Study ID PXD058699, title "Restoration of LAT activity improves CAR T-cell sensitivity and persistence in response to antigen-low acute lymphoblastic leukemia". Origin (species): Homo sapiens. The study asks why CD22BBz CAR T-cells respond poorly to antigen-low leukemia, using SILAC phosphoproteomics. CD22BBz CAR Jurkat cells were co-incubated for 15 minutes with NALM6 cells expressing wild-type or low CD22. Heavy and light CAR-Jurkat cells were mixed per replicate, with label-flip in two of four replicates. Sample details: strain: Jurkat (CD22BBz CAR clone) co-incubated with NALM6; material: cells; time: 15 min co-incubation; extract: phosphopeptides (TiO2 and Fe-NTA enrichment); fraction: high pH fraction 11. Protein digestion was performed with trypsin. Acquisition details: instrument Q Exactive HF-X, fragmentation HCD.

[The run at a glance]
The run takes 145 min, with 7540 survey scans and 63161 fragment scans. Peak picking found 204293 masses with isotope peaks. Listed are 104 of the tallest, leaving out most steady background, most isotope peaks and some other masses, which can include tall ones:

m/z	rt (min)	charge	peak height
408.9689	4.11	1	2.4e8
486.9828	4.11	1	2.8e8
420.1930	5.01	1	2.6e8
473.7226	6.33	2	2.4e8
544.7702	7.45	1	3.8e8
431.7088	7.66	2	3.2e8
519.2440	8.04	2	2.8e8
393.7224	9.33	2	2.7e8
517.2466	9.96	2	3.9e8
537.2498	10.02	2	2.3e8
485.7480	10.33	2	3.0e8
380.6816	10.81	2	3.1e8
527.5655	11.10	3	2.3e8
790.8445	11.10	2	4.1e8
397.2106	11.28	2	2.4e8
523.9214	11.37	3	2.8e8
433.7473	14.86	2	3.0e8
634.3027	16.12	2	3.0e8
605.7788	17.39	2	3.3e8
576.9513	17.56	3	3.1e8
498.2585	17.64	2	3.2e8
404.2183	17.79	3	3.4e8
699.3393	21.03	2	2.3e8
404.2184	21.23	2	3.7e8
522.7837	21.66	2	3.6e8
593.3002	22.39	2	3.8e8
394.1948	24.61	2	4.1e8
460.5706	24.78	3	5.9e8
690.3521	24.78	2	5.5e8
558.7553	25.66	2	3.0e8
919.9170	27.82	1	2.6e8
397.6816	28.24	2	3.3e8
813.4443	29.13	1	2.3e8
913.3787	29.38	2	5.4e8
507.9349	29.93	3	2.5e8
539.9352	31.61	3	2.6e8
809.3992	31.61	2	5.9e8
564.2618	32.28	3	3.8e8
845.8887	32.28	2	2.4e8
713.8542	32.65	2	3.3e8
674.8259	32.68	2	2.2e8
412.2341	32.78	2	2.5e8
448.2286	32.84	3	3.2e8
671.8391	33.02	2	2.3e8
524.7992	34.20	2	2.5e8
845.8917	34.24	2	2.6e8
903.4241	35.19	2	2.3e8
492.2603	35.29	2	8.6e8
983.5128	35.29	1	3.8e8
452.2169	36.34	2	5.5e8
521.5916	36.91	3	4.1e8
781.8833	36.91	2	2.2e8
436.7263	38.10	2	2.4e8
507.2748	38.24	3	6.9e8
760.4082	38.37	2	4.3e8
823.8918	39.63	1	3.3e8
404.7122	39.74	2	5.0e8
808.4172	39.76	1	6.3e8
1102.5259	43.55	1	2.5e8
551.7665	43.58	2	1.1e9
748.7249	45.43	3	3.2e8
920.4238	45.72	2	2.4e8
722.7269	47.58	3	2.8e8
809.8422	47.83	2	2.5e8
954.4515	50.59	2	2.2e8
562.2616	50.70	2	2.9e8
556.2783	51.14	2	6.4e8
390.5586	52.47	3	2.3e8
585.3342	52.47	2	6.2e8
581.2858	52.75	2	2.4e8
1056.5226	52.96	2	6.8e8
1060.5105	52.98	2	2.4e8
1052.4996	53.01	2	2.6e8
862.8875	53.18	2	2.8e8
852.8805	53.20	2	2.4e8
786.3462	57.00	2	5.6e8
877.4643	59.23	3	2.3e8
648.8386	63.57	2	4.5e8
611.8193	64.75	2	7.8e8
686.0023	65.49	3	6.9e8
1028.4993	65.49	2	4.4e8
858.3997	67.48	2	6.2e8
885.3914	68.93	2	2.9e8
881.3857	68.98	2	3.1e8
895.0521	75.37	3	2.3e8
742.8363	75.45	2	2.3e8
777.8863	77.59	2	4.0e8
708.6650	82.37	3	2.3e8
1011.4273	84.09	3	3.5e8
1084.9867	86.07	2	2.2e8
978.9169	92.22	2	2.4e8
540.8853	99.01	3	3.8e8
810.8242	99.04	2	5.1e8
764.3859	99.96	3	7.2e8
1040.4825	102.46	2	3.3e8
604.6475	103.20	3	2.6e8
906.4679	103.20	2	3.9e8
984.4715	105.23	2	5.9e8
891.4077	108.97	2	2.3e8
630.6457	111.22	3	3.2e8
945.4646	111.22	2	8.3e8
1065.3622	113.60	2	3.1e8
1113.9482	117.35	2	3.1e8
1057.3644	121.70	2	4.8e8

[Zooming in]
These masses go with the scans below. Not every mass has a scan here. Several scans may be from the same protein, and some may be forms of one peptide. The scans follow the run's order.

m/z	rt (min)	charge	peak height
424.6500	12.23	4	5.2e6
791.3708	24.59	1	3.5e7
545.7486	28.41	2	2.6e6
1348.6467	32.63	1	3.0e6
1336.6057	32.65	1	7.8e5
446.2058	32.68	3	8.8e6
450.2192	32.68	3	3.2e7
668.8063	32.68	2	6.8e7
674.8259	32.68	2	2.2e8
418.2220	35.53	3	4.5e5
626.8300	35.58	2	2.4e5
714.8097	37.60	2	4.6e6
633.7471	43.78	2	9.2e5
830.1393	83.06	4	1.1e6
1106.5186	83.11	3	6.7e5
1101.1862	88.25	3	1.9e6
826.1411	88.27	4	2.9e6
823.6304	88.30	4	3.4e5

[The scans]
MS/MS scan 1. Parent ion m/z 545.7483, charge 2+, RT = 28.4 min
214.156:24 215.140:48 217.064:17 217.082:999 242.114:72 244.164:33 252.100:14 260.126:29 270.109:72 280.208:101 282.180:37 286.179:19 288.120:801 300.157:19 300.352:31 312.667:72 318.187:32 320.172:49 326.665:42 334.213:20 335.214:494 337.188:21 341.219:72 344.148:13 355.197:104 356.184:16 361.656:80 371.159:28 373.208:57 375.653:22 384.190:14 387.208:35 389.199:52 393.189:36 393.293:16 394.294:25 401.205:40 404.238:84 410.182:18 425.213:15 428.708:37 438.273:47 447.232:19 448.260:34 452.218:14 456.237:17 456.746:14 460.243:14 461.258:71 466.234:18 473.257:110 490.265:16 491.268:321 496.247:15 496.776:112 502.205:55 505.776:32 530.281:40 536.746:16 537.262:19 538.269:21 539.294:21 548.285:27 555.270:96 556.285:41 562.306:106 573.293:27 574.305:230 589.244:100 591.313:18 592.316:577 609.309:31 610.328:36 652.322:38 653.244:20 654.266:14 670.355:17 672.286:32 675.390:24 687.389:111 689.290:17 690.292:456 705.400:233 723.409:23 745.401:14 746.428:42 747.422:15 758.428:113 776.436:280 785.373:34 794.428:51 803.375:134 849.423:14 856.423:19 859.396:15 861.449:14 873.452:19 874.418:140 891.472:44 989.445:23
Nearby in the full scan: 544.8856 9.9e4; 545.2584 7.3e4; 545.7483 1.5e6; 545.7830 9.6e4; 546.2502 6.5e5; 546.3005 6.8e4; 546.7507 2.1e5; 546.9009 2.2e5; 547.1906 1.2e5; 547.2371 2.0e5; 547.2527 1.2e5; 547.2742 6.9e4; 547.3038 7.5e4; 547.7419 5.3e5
Labelled peaks:
335.214: y3 +PGR[Label:13C(6)]
502.205: y4 +S[Phospho]
589.244: y5 +S
690.292: y6 +T
803.375: y7 +L
874.418: y8 +A
989.445: y9 +D
217.082: b2 +TD
288.120: b3 +A
401.205: b4 +L
318.187: y3-NH3
404.238: y4-H3PO4
491.268: y5-H3PO4
592.316: y6-H3PO4
672.286: y6-H2O
705.400: y7-H3PO4
785.373: y7-H2O
393.189: y7-H2O^2
776.436: y8-H3PO4
428.708: y8-H2O^2
891.472: y9-H3PO4
270.109: b3-H2O
260.126: a3
373.208: a4
536.746: precursor-H2O^2
215.140: int LT
286.179: int ALT
300.157: int DAL
Shortlist:
1. TDALTSS[Phospho]PGR[Label:13C(6)], 98%
From: DNA replication licensing factor MCM2 (MCM2, P49736)

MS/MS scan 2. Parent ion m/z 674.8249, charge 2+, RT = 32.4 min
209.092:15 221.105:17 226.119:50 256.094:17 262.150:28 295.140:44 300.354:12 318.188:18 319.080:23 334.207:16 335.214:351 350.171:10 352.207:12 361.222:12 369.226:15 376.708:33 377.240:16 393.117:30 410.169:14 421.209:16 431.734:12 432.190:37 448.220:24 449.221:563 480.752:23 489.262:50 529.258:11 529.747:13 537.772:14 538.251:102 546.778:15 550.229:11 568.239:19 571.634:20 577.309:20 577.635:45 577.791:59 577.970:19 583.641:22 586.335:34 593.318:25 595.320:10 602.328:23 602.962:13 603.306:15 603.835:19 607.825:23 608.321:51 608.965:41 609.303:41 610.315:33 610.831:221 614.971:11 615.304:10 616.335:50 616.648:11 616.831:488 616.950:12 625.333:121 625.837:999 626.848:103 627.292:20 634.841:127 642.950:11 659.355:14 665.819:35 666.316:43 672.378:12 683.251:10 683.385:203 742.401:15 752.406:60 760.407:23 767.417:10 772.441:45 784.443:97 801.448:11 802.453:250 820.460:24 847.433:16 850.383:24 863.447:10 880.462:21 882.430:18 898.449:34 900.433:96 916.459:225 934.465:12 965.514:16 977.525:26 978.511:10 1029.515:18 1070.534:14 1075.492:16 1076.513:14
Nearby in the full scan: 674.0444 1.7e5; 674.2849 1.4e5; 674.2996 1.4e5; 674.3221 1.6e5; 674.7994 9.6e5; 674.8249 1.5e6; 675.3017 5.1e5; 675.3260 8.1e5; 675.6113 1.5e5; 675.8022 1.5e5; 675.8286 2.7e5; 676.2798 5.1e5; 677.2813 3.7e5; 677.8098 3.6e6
Labelled peaks:
335.214: y3 +PGR[Label:13C(6)]
900.433: y8
449.221: b4
659.355: b6 +PL
760.407: b7 +T
847.433: b8 +S
318.188: y3-NH3
802.453: y8-H3PO4
882.430: y8-H2O
432.190: b4-NH3
742.401: b7-H2O
916.459: b9-H3PO4
1070.534: b11-H3PO4
625.837: precursor-H3PO4^2
665.819: precursor-H2O^2
666.316: precursor-NH3^2
Shortlist:
1. R[Label:13C(6)]GNDPLTSS[Phospho]PGR[Label:13C(6)], 98%
From: DNA replication licensing factor MCM2 (MCM2, P49736)

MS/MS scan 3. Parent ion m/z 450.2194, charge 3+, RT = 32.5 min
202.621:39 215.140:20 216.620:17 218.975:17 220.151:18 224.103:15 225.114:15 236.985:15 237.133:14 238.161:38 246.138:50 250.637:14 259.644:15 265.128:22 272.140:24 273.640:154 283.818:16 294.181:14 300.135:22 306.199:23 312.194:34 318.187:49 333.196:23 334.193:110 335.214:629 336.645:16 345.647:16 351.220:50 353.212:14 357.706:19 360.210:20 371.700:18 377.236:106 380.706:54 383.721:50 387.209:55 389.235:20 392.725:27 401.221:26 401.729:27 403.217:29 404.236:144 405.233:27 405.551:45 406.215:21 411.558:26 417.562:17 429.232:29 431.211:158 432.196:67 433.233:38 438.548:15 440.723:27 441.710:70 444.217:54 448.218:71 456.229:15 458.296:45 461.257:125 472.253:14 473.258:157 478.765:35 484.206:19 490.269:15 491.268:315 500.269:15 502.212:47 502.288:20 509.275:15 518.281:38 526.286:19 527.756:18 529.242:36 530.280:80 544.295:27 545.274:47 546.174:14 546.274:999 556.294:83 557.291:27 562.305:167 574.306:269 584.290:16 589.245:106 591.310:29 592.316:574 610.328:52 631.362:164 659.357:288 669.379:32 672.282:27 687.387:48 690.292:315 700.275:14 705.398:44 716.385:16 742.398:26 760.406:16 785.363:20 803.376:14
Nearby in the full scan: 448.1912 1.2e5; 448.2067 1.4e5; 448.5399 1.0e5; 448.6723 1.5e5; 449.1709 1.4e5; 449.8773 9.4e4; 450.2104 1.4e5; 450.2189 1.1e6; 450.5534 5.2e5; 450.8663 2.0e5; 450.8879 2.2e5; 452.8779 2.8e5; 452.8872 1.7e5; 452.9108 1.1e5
The same neutral mass as scan 2, in a different charge state and at about the same time. Recurring here: that scan's b6, b7 and y3.
Labelled peaks:
238.161: y2 +GR[Label:13C(6)]
335.214: y3 +P
502.212: y4 +S[Phospho]
589.245: y5 +S
690.292: y6 +T
345.647: y6^2
803.376: y7 +L
220.151: b2 +R[Label:13C(6)]G
334.193: b3 +N
225.114: b4^2 +D
546.274: b5 +P
273.640: b5^2
659.357: b6 +L
760.406: b7 +T
380.706: b7^2
318.187: y3-NH3
404.236: y4-H3PO4
484.206: y4-H2O
202.621: y4-H3PO4^2
491.268: y5-H3PO4
246.138: y5-H3PO4^2
592.316: y6-H3PO4
672.282: y6-H2O
336.645: y6-H2O^2
705.398: y7-H3PO4
785.363: y7-H2O
401.729: y8-H3PO4^2
441.710: y8-H2O^2
431.211: b4-H2O
432.196: b4-NH3
529.242: b5-NH3
265.128: b5-NH3^2
742.398: b7-H2O
371.700: b7-H2O^2
306.199: a3
518.281: a5
631.362: a6
417.562: precursor-H3PO4^3
444.217: precursor-H2O^3
215.140: int LT
294.181: int PLT-H2O
312.194: int PLT
Shortlist:
1. R[Label:13C(6)]GNDPLTSS[Phospho]PGR[Label:13C(6)], 99%
From: DNA replication licensing factor MCM2 (MCM2, P49736)

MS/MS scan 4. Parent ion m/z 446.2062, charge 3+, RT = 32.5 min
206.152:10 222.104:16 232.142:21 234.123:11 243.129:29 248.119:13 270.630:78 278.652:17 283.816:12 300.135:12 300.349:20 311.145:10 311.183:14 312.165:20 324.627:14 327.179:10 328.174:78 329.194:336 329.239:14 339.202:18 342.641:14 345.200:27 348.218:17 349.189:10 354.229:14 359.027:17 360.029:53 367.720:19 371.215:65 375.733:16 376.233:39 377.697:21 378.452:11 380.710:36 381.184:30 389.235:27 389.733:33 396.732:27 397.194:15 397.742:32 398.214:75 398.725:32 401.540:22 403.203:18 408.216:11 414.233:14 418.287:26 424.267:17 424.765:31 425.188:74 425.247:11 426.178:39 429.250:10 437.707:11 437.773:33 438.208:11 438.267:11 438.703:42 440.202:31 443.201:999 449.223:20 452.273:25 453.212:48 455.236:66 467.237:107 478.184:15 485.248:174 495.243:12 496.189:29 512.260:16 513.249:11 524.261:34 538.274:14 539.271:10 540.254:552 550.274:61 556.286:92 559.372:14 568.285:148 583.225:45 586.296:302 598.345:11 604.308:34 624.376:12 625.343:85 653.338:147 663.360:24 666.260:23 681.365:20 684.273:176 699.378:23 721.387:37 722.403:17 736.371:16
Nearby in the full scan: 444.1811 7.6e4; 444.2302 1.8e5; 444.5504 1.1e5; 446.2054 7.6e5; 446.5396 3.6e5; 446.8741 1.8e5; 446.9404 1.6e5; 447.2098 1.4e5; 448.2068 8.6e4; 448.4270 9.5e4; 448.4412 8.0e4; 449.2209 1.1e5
Labelled peaks:
232.142: y2 +GR
329.194: y3 +P
496.189: y4 +S[Phospho]
583.225: y5 +S
684.273: y6 +T
342.641: y6^2
328.174: b3 +RGN
443.201: b4 +D
222.104: b4^2
540.254: b5 +P
270.630: b5^2
653.338: b6 +L
377.697: b7^2 +T
311.183: y3-H2O
312.165: y3-NH3
398.214: y4-H3PO4
478.184: y4-H2O
485.248: y5-H3PO4
243.129: y5-H3PO4^2
586.296: y6-H3PO4
666.260: y6-H2O
699.378: y7-H3PO4
398.725: y8-H3PO4^2
438.703: y8-H2O^2
311.145: b3-NH3
425.188: b4-H2O
426.178: b4-NH3
736.371: b7-H2O
512.260: a5
625.343: a6
440.202: precursor-H2O^3
Shortlist:
1. RGNDPLTSS[Phospho]PGR, 98%
From: DNA replication licensing factor MCM2 (MCM2, P49736)

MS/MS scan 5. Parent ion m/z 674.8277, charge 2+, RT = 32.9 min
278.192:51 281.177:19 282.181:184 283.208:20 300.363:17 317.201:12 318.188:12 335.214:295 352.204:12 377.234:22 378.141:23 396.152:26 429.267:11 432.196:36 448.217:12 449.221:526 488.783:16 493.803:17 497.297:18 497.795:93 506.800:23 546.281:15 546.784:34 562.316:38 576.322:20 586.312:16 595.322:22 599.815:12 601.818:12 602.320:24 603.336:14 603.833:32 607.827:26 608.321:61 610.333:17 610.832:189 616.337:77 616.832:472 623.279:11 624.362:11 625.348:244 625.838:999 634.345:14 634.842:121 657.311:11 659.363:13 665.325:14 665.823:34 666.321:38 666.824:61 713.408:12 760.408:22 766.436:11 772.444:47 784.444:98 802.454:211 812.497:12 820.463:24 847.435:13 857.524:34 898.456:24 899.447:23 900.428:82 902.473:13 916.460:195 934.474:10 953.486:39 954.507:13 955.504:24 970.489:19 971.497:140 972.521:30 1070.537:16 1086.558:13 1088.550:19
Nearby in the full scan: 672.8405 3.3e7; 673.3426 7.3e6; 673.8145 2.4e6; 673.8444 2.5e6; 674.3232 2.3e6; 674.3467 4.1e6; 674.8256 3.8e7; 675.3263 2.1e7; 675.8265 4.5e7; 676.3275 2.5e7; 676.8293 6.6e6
The same neutral mass as scan 3, at another charge and at about the same time. Recurring here: that scan's b5, b6, b7 and y3.
Labelled peaks:
335.214: y3 +PGR[Label:13C(6)]
900.428: y8
449.221: b4
546.281: b5 +P
659.363: b6 +L
760.408: b7 +T
847.435: b8 +S
317.201: y3-H2O
318.188: y3-NH3
802.454: y8-H3PO4
1088.550: y11-H3PO4
432.196: b4-NH3
916.460: b9-H3PO4
1070.537: b11-H3PO4
625.838: precursor-H3PO4^2
665.823: precursor-H2O^2
666.321: precursor-NH3^2
666.824: precursor-NH3^2+i
Shortlist:
1. R[Label:13C(6)]GNDPLTSS[Phospho]PGR[Label:13C(6)], 98%
From: DNA replication licensing factor MCM2 (MCM2, P49736)

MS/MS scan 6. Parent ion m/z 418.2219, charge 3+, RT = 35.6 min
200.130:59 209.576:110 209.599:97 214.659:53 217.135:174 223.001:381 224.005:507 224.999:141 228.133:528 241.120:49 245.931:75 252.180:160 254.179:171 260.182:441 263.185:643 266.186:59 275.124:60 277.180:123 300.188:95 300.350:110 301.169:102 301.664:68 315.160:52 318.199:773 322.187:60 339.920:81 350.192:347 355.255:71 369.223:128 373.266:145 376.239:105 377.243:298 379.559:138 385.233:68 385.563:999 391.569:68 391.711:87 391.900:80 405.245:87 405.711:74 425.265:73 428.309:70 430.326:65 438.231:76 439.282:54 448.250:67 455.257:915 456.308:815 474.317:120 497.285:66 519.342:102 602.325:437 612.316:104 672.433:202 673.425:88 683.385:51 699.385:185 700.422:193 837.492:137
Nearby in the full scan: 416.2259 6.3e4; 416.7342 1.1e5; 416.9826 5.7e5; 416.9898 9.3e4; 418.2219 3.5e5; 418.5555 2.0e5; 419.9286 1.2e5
Labelled peaks:
318.199: y2 +HR[Label:13C(6)]
455.257: y3 +H
228.133: y3^2
602.325: y4 +F
301.664: y4^2
699.385: y5 +P
350.192: y5^2
260.182: b2 +R[Label:13C(6)]P
373.266: b3 +L
300.188: y2-H2O
301.169: y2-NH3
438.231: y3-NH3
391.711: y6-H3PO4^2
448.250: y7-H3PO4^2
355.255: b3-H2O
456.308: b4-H3PO4
277.180: b5-H3PO4^2
700.422: b6-H3PO4
837.492: b7-H3PO4
385.563: precursor-H3PO4^3
275.124: int HH
Shortlist:
1. R[Label:13C(6)]PLT[Phospho]PFHHR[Label:13C(6)], 99%
From: Mediator of RNA polymerase II transcription subunit 13 (MED13, Q9UHV7)

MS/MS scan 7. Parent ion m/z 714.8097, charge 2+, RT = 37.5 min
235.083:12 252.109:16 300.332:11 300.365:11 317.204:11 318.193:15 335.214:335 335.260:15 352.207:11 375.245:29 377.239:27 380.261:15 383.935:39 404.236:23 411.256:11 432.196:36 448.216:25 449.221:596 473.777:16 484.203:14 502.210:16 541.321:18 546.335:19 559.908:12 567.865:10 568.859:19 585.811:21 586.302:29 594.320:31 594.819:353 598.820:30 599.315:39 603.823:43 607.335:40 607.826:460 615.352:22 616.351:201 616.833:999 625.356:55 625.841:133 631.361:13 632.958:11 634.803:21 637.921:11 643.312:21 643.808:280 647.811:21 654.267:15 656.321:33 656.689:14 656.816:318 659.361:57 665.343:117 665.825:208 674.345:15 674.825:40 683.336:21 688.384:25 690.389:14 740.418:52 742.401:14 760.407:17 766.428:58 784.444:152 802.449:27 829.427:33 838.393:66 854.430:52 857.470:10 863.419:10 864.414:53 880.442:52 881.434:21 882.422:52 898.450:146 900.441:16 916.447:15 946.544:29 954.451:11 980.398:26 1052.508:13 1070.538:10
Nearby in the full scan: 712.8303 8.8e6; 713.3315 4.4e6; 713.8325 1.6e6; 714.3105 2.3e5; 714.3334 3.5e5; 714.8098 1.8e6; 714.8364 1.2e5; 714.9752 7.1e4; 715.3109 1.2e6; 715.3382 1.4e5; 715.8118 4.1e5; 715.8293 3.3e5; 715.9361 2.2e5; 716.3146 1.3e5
Relative to scan 5, the neutral mass is about 79.96 Da heavier. The peaks in common include scan 5's b4, b6, b7 and y3. Moved by the same mass: scan 5's y8 to 980.398.
Labelled peaks:
335.214: y3 +PGR[Label:13C(6)]
502.210: y4 +S[Phospho]
980.398: y8
449.221: b4
659.361: b6 +PL
760.407: b7 +T
317.204: y3-H2O
404.236: y4-H3PO4
484.203: y4-H2O
882.422: y8-H3PO4
432.196: b4-NH3
742.401: b7-H2O
829.427: b8-H3PO4
631.361: a6
665.825: precursor-H3PO4^2
Shortlist:
1. R[Label:13C(6)]GNDPLTS[Phospho]S[Phospho]PGR[Label:13C(6)], 80%
From: DNA replication licensing factor MCM2 (MCM2, P49736), if the peptide is right

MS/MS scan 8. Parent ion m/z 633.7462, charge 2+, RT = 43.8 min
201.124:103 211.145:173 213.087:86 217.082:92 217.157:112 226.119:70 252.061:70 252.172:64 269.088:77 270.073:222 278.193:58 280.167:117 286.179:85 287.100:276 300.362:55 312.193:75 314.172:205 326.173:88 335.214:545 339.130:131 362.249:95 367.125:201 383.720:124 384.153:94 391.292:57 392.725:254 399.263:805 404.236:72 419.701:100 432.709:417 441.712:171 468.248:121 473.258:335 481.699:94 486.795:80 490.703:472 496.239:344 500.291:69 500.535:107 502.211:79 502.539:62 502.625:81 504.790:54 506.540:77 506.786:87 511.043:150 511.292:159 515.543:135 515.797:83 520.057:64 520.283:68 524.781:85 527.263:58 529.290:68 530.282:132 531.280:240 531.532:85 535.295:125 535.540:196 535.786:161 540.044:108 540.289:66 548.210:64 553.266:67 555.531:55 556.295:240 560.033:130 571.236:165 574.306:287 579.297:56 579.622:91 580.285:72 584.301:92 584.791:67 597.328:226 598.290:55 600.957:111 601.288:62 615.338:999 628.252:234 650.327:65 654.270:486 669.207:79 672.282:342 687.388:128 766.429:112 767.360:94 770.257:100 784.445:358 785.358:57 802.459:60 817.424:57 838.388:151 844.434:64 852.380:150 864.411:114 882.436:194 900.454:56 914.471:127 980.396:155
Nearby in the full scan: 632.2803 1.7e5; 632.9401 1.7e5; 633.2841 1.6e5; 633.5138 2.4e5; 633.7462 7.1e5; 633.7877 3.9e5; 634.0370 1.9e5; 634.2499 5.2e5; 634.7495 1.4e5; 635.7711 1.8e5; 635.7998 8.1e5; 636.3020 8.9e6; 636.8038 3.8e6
Labelled peaks:
335.214: y3 +PGR[Label:13C(6)]
502.211: y4 +S[Phospho]
669.207: y5 +S[Phospho]
770.257: y6 +T
980.396: y8 +PL
490.703: y8^2
548.210: y9^2 +D
287.100: b3 +GND
384.153: b4 +P
598.290: b6 +LT
404.236: y4-H3PO4
571.236: y5-H3PO4
672.282: y6-H3PO4
785.358: y7-H3PO4
441.712: y8-H3PO4^2
481.699: y8-H2O^2
269.088: b3-H2O
270.073: b3-NH3
367.125: b4-NH3
312.193: int PLT
326.173: int DPL
Shortlist:
1. GNDPLTS[Phospho]S[Phospho]PGR[Label:13C(6)], 98%
From: DNA replication licensing factor MCM2 (MCM2, P49736)

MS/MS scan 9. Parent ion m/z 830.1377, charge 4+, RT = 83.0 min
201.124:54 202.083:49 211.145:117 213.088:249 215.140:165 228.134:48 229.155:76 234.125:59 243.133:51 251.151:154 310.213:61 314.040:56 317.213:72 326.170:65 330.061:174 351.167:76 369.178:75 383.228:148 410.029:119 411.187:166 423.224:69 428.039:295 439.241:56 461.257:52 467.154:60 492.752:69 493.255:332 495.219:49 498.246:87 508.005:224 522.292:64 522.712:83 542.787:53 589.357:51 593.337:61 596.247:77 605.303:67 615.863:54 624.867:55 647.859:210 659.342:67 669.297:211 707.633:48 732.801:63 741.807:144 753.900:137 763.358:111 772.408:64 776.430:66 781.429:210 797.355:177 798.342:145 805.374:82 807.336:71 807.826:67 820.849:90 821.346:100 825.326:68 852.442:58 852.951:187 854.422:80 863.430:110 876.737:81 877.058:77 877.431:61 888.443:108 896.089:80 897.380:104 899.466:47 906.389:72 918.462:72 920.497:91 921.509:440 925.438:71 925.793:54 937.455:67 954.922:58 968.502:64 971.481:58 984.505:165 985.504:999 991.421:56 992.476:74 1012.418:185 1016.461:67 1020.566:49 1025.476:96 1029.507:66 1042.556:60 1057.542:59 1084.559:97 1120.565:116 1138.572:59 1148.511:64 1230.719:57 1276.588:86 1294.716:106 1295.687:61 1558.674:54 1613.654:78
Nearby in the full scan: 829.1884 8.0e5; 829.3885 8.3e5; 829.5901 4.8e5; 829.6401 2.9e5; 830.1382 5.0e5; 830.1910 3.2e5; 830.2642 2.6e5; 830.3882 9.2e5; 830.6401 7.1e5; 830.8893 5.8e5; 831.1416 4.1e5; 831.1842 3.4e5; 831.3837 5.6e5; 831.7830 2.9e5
Labelled peaks:
669.297: y5
888.443: y7 +SK[Label:2H(4)]
985.504: y8 +P
493.255: y8^2
1084.559: y9 +V
542.787: y9^2
1294.716: y11 +PL
647.859: y11^2
753.900: y13^2 +PD
852.951: y15^2 +PT
918.462: y16^2 +M
467.154: b4
522.712: b9^2
596.247: b10^2 +F
741.807: b12^2 +YQ
1613.654: b13 +M
807.336: b13^2
906.389: b15^2 +PT
1012.418: b17^2 +PD
605.303: y5-CH4SO
921.509: y8-CH4SO
461.257: y8-CH4SO^2
1230.719: y11-CH4SO
615.863: y11-CH4SO^2
369.178: b4-H3PO4
732.801: b12-H2O^2
897.380: b15-H2O^2
310.213: int PLV
317.213: int PSK[Label:2H(4)]
326.170: int DPL
411.187: int PTPD
423.224: int PDPL
522.292: int PDPLV
Shortlist:
1. T[Phospho]PSTPQSQHFYQMPTPDPLVPSK[Label:2H(4)]PM[Oxidation]EDR[Label:13C(6)], 45%
2. TPST[Phospho]PQSQHFYQMPTPDPLVPSK[Label:2H(4)]PM[Oxidation]EDR[Label:13C(6)], 20%
3. TPS[Phospho]TPQSQHFYQMPTPDPLVPSK[Label:2H(4)]PM[Oxidation]EDR[Label:13C(6)], 15%
From: Mediator of RNA polymerase II transcription subunit 13 (MED13, Q9UHV7)

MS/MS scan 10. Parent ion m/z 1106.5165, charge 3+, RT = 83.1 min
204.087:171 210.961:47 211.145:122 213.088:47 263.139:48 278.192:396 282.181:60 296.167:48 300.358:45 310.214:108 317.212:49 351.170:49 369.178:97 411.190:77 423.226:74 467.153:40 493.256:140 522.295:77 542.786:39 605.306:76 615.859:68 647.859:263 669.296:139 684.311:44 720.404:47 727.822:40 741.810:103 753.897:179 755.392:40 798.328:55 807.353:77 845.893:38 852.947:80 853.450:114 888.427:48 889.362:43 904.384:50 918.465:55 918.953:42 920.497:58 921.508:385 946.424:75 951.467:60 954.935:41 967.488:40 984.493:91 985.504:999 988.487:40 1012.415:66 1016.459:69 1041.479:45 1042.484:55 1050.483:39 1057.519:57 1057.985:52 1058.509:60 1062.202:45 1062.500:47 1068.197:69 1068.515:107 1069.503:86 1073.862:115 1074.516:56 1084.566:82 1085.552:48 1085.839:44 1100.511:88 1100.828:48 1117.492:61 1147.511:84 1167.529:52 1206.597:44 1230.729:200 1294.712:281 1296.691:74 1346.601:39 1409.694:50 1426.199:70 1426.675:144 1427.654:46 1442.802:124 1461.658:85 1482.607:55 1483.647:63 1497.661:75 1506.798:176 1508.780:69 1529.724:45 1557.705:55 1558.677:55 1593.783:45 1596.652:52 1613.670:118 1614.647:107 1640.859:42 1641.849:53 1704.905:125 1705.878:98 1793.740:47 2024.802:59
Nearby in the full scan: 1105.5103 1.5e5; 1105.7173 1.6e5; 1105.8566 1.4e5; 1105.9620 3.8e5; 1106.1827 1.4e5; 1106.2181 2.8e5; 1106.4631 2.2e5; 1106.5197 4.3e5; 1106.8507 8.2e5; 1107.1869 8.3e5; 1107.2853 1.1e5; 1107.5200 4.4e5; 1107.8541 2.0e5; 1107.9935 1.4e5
Labelled peaks:
296.167: y2 +DR[Label:13C(6)]
669.296: y5 +PM[Oxidation]E
985.504: y8 +PSK[Label:2H(4)]
493.256: y8^2
1084.566: y9 +V
542.786: y9^2
1294.712: y11 +PL
647.859: y11^2
1506.798: y13 +PD
753.897: y13^2
1704.905: y15 +PT
852.947: y15^2
918.465: y16^2 +M
1426.199: y24^2
467.153: b4
1482.607: b12
741.810: b12^2
1613.670: b13 +M
1012.415: b17^2
1117.492: b19^2 +PL
921.508: y8-CH4SO
967.488: y8-H2O
615.859: y11-CH4SO^2
369.178: b4-H3PO4
889.362: b8-H2O
946.424: b9-H3PO4
798.328: b13-H2O^2
1793.740: b15-H2O
1068.515: b19-H3PO4^2
1073.862: precursor-H3PO4^3
1100.511: precursor-H2O^3
1100.828: precursor-NH3^3
211.145: int PL
213.088: int PD
310.214: int PLV
317.212: int PSK[Label:2H(4)]
411.190: int PTPD
423.226: int PDPL
522.295: int PDPLV
853.450: y15^2+i
Shortlist:
1. T[Phospho]PSTPQSQHFYQMPTPDPLVPSK[Label:2H(4)]PM[Oxidation]EDR[Label:13C(6)], 55%
2. TPST[Phospho]PQSQHFYQMPTPDPLVPSK[Label:2H(4)]PM[Oxidation]EDR[Label:13C(6)], 20%
3. TPS[Phospho]TPQSQHFYQMPTPDPLVPSK[Label:2H(4)]PM[Oxidation]EDR[Label:13C(6)], 10%
From: Mediator of RNA polymerase II transcription subunit 13 (MED13, Q9UHV7)

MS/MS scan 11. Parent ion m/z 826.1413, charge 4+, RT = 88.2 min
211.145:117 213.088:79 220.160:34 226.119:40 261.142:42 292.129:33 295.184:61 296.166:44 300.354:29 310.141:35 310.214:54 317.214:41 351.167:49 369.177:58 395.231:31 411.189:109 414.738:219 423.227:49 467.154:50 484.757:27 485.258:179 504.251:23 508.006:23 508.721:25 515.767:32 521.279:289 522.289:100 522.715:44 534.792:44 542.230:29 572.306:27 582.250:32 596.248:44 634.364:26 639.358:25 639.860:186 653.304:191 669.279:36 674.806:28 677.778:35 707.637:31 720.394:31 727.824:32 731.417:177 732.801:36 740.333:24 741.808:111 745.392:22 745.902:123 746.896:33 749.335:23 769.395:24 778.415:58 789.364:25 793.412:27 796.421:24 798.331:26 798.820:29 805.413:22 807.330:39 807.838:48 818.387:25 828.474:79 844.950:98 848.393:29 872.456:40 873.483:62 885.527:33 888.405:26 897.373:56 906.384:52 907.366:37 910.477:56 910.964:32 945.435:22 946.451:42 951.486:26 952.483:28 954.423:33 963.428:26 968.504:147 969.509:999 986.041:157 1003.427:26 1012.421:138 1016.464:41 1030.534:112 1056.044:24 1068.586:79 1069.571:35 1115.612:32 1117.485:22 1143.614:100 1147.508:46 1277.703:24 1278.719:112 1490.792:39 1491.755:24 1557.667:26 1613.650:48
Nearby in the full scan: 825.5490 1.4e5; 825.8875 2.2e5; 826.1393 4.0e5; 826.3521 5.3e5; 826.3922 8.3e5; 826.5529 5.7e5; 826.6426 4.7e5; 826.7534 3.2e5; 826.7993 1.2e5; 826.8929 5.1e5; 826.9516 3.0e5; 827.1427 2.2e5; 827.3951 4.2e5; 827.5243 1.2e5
Labelled peaks:
296.166: y2 +DR[Label:13C(6)]
653.304: y5 +PME
872.456: y7 +SK[Label:2H(4)]
969.509: y8 +P
485.258: y8^2
1068.586: y9 +V
534.792: y9^2
1278.719: y11 +PL
639.860: y11^2
1490.792: y13 +PD
745.902: y13^2
796.421: y14^2 +T
844.950: y15^2 +P
910.477: y16^2 +M
1056.044: y18^2 +YQ
467.154: b4
907.366: b8
522.715: b9^2 +H
596.248: b10^2 +F
677.778: b11^2 +Y
741.808: b12^2 +Q
1613.650: b13 +M
807.330: b13^2
906.384: b15^2 +PT
1012.421: b17^2 +PD
1117.485: b19^2 +PL
952.483: y8-NH3
369.177: b4-H3PO4
946.451: b9-H3PO4
732.801: b12-H2O^2
798.331: b13-H2O^2
798.820: b13-NH3^2
897.373: b15-H2O^2
963.428: b17-H3PO4^2
211.145: int PL
213.088: int PD
220.160: int SK[Label:2H(4)]
226.119: int PQ
292.129: int YQ
310.141: int PDP
310.214: int PLV
317.214: int PSK[Label:2H(4)]
411.189: int PTPD
423.227: int PDPL
807.838: b13^2+i
Shortlist:
1. T[Phospho]PSTPQSQHFYQMPTPDPLVPSK[Label:2H(4)]PMEDR[Label:13C(6)], 50%
2. TPST[Phospho]PQSQHFYQMPTPDPLVPSK[Label:2H(4)]PMEDR[Label:13C(6)], 25%
3. TPS[Phospho]TPQSQHFYQMPTPDPLVPSK[Label:2H(4)]PMEDR[Label:13C(6)], 20%
From: Mediator of RNA polymerase II transcription subunit 13 (MED13, Q9UHV7)

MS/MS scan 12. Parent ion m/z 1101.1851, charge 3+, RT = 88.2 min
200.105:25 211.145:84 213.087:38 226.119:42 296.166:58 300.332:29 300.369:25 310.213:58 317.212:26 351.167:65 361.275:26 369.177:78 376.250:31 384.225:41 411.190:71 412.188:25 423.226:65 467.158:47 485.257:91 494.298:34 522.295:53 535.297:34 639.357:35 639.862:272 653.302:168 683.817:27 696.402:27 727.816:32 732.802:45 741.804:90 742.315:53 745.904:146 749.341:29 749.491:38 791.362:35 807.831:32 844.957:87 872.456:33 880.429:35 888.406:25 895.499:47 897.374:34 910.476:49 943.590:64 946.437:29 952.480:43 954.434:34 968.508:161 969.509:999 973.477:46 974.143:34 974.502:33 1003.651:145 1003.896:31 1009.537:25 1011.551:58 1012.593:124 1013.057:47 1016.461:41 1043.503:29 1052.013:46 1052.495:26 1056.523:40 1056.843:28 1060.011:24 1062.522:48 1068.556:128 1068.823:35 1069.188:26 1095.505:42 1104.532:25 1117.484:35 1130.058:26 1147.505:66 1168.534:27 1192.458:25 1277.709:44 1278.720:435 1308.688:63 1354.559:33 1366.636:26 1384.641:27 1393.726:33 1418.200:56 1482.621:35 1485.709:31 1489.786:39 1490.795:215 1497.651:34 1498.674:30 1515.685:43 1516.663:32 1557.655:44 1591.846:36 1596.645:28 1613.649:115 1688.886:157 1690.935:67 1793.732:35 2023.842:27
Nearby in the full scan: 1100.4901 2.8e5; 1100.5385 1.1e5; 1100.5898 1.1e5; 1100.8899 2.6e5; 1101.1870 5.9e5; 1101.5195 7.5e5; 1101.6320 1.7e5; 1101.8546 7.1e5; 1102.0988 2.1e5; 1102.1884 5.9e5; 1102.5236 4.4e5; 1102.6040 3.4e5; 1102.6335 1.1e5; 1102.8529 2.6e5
Labelled peaks:
296.166: y2 +DR[Label:13C(6)]
653.302: y5 +PME
872.456: y7 +SK[Label:2H(4)]
969.509: y8 +P
485.257: y8^2
1068.556: y9 +V
1278.720: y11 +PL
639.862: y11^2
1393.726: y12 +D
1490.795: y13 +P
745.904: y13^2
1591.846: y14 +T
1688.886: y15 +P
844.957: y15^2
910.476: y16^2 +M
974.502: y17^2 +Q
1418.200: y24^2
467.158: b4
1354.559: b11
1482.621: b12 +Q
741.804: b12^2
1613.649: b13 +M
2023.842: b17
1117.484: b19^2 +PL
952.480: y8-NH3
369.177: b4-H3PO4
946.437: b9-H3PO4
1384.641: b12-H3PO4
732.802: b12-H2O^2
1515.685: b13-H3PO4
1596.645: b13-NH3
1793.732: b15-H2O
897.374: b15-H2O^2
1003.896: b17-NH3^2
1095.505: precursor-NH3^3
211.145: int PL
213.087: int PD
226.119: int PQ
310.213: int PLV
317.212: int PSK[Label:2H(4)]
411.190: int PTPD
423.226: int PDPL
494.298: int PLVPS
522.295: int PDPLV
Shortlist:
1. T[Phospho]PSTPQSQHFYQMPTPDPLVPSK[Label:2H(4)]PMEDR[Label:13C(6)], 70%
2. TPST[Phospho]PQSQHFYQMPTPDPLVPSK[Label:2H(4)]PMEDR[Label:13C(6)], 15%
3. TPS[Phospho]TPQSQHFYQMPTPDPLVPSK[Label:2H(4)]PMEDR[Label:13C(6)], 10%
From: Mediator of RNA polymerase II transcription subunit 13 (MED13, Q9UHV7)

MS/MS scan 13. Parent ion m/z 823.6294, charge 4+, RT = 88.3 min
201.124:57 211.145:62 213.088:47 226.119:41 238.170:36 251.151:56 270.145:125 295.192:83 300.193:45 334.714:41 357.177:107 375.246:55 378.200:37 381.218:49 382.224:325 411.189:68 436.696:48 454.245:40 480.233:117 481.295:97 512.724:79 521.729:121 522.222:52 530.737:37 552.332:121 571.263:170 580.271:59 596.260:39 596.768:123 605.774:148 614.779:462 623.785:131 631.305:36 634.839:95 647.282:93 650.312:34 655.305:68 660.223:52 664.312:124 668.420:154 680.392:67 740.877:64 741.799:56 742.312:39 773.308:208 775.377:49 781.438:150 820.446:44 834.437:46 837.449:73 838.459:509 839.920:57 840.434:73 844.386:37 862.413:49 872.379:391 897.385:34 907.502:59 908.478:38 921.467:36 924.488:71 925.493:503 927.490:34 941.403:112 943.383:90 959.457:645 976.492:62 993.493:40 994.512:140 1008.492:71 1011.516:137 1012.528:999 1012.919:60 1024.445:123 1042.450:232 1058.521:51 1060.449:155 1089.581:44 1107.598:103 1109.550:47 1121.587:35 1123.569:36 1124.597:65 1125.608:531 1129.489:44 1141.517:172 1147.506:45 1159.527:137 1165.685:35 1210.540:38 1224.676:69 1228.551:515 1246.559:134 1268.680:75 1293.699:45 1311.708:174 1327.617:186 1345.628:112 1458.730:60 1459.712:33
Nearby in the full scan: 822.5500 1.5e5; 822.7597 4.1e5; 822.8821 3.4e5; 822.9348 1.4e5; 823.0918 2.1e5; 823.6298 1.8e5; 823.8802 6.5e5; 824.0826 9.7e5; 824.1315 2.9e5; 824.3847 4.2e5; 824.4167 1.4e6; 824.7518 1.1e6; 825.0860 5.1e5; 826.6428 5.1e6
Labelled peaks:
647.282: y5
775.377: y6 +K
862.413: y7 +S
959.457: y8 +P
480.233: y8^2
1058.521: y9 +V
1268.680: y11 +PL
634.839: y11^2
740.877: y13^2 +PD
839.920: y15^2 +PT
741.799: b12^2
844.386: y7-H2O
897.385: b15-H2O^2
Shortlist:
1. T[Phospho]PSTPQSQHFYQMPTPDPLVPSKPMEDR, 40%
2. TPSTPQSQHFY[Phospho]QMPTPDPLVPSKPMEDR, 25%
3. TPST[Phospho]PQSQHFYQMPTPDPLVPSKPMEDR, 15%
4. TPS[Phospho]TPQSQHFYQMPTPDPLVPSKPMEDR, 5%
From: Mediator of RNA polymerase II transcription subunit 13 (MED13, Q9UHV7)
Probably co-isolated: YEHDDIVSTVSVLSSGTQAVSGSK (3+, m/z 822.74): y4 378.200, b5 660.223, b6 773.308, b7 872.379, y10 921.467, y11 1008.492, y12 1121.587, b10 1159.527, b11 1246.559, b12 1345.628

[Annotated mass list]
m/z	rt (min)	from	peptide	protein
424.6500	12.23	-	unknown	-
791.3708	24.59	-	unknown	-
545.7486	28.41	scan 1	TDALTSS[Phospho]PGR[Label:13C(6)]	MCM2
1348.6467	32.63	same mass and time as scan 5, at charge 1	R[Label:13C(6)]GNDPLTSS[Phospho]PGR[Label:13C(6)]	MCM2
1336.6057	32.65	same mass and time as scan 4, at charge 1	RGNDPLTSS[Phospho]PGR	MCM2
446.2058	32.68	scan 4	RGNDPLTSS[Phospho]PGR	MCM2
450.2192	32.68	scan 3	R[Label:13C(6)]GNDPLTSS[Phospho]PGR[Label:13C(6)]	MCM2
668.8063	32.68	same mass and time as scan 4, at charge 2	RGNDPLTSS[Phospho]PGR	MCM2
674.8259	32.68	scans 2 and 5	R[Label:13C(6)]GNDPLTSS[Phospho]PGR[Label:13C(6)]	MCM2
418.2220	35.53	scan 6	R[Label:13C(6)]PLT[Phospho]PFHHR[Label:13C(6)]	MED13
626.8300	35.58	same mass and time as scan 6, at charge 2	R[Label:13C(6)]PLT[Phospho]PFHHR[Label:13C(6)]	MED13
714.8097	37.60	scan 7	R[Label:13C(6)]GNDPLTS[Phospho]S[Phospho]PGR[Label:13C(6)] (uncertain)	MCM2, if the peptide is right
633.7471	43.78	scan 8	GNDPLTS[Phospho]S[Phospho]PGR[Label:13C(6)]	MCM2
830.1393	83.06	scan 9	T[Phospho]PSTPQSQHFYQMPTPDPLVPSK[Label:2H(4)]PM[Oxidation]EDR[Label:13C(6)] (site uncertain)	MED13
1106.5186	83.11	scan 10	T[Phospho]PSTPQSQHFYQMPTPDPLVPSK[Label:2H(4)]PM[Oxidation]EDR[Label:13C(6)] (site uncertain)	MED13
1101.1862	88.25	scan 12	T[Phospho]PSTPQSQHFYQMPTPDPLVPSK[Label:2H(4)]PMEDR[Label:13C(6)] (site uncertain)	MED13
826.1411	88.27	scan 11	T[Phospho]PSTPQSQHFYQMPTPDPLVPSK[Label:2H(4)]PMEDR[Label:13C(6)] (site uncertain)	MED13
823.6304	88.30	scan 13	T[Phospho]PSTPQSQHFYQMPTPDPLVPSKPMEDR (site uncertain)	MED13

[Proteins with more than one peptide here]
- Scans 1, 2, 3, 4, 5 and 8: 3 peptides of DNA replication licensing factor MCM2 (MCM2, P49736). These scans cover residues 19-30 and 35-44 of its 904 residues. Scan 7 may belong here too.
- Scans 6, 9, 10, 11, 12 and 13: 2 peptides of Mediator of RNA polymerase II transcription subunit 13 (MED13, Q9UHV7). These scans cover residues 471-479 and 551-578 of its 2174 residues.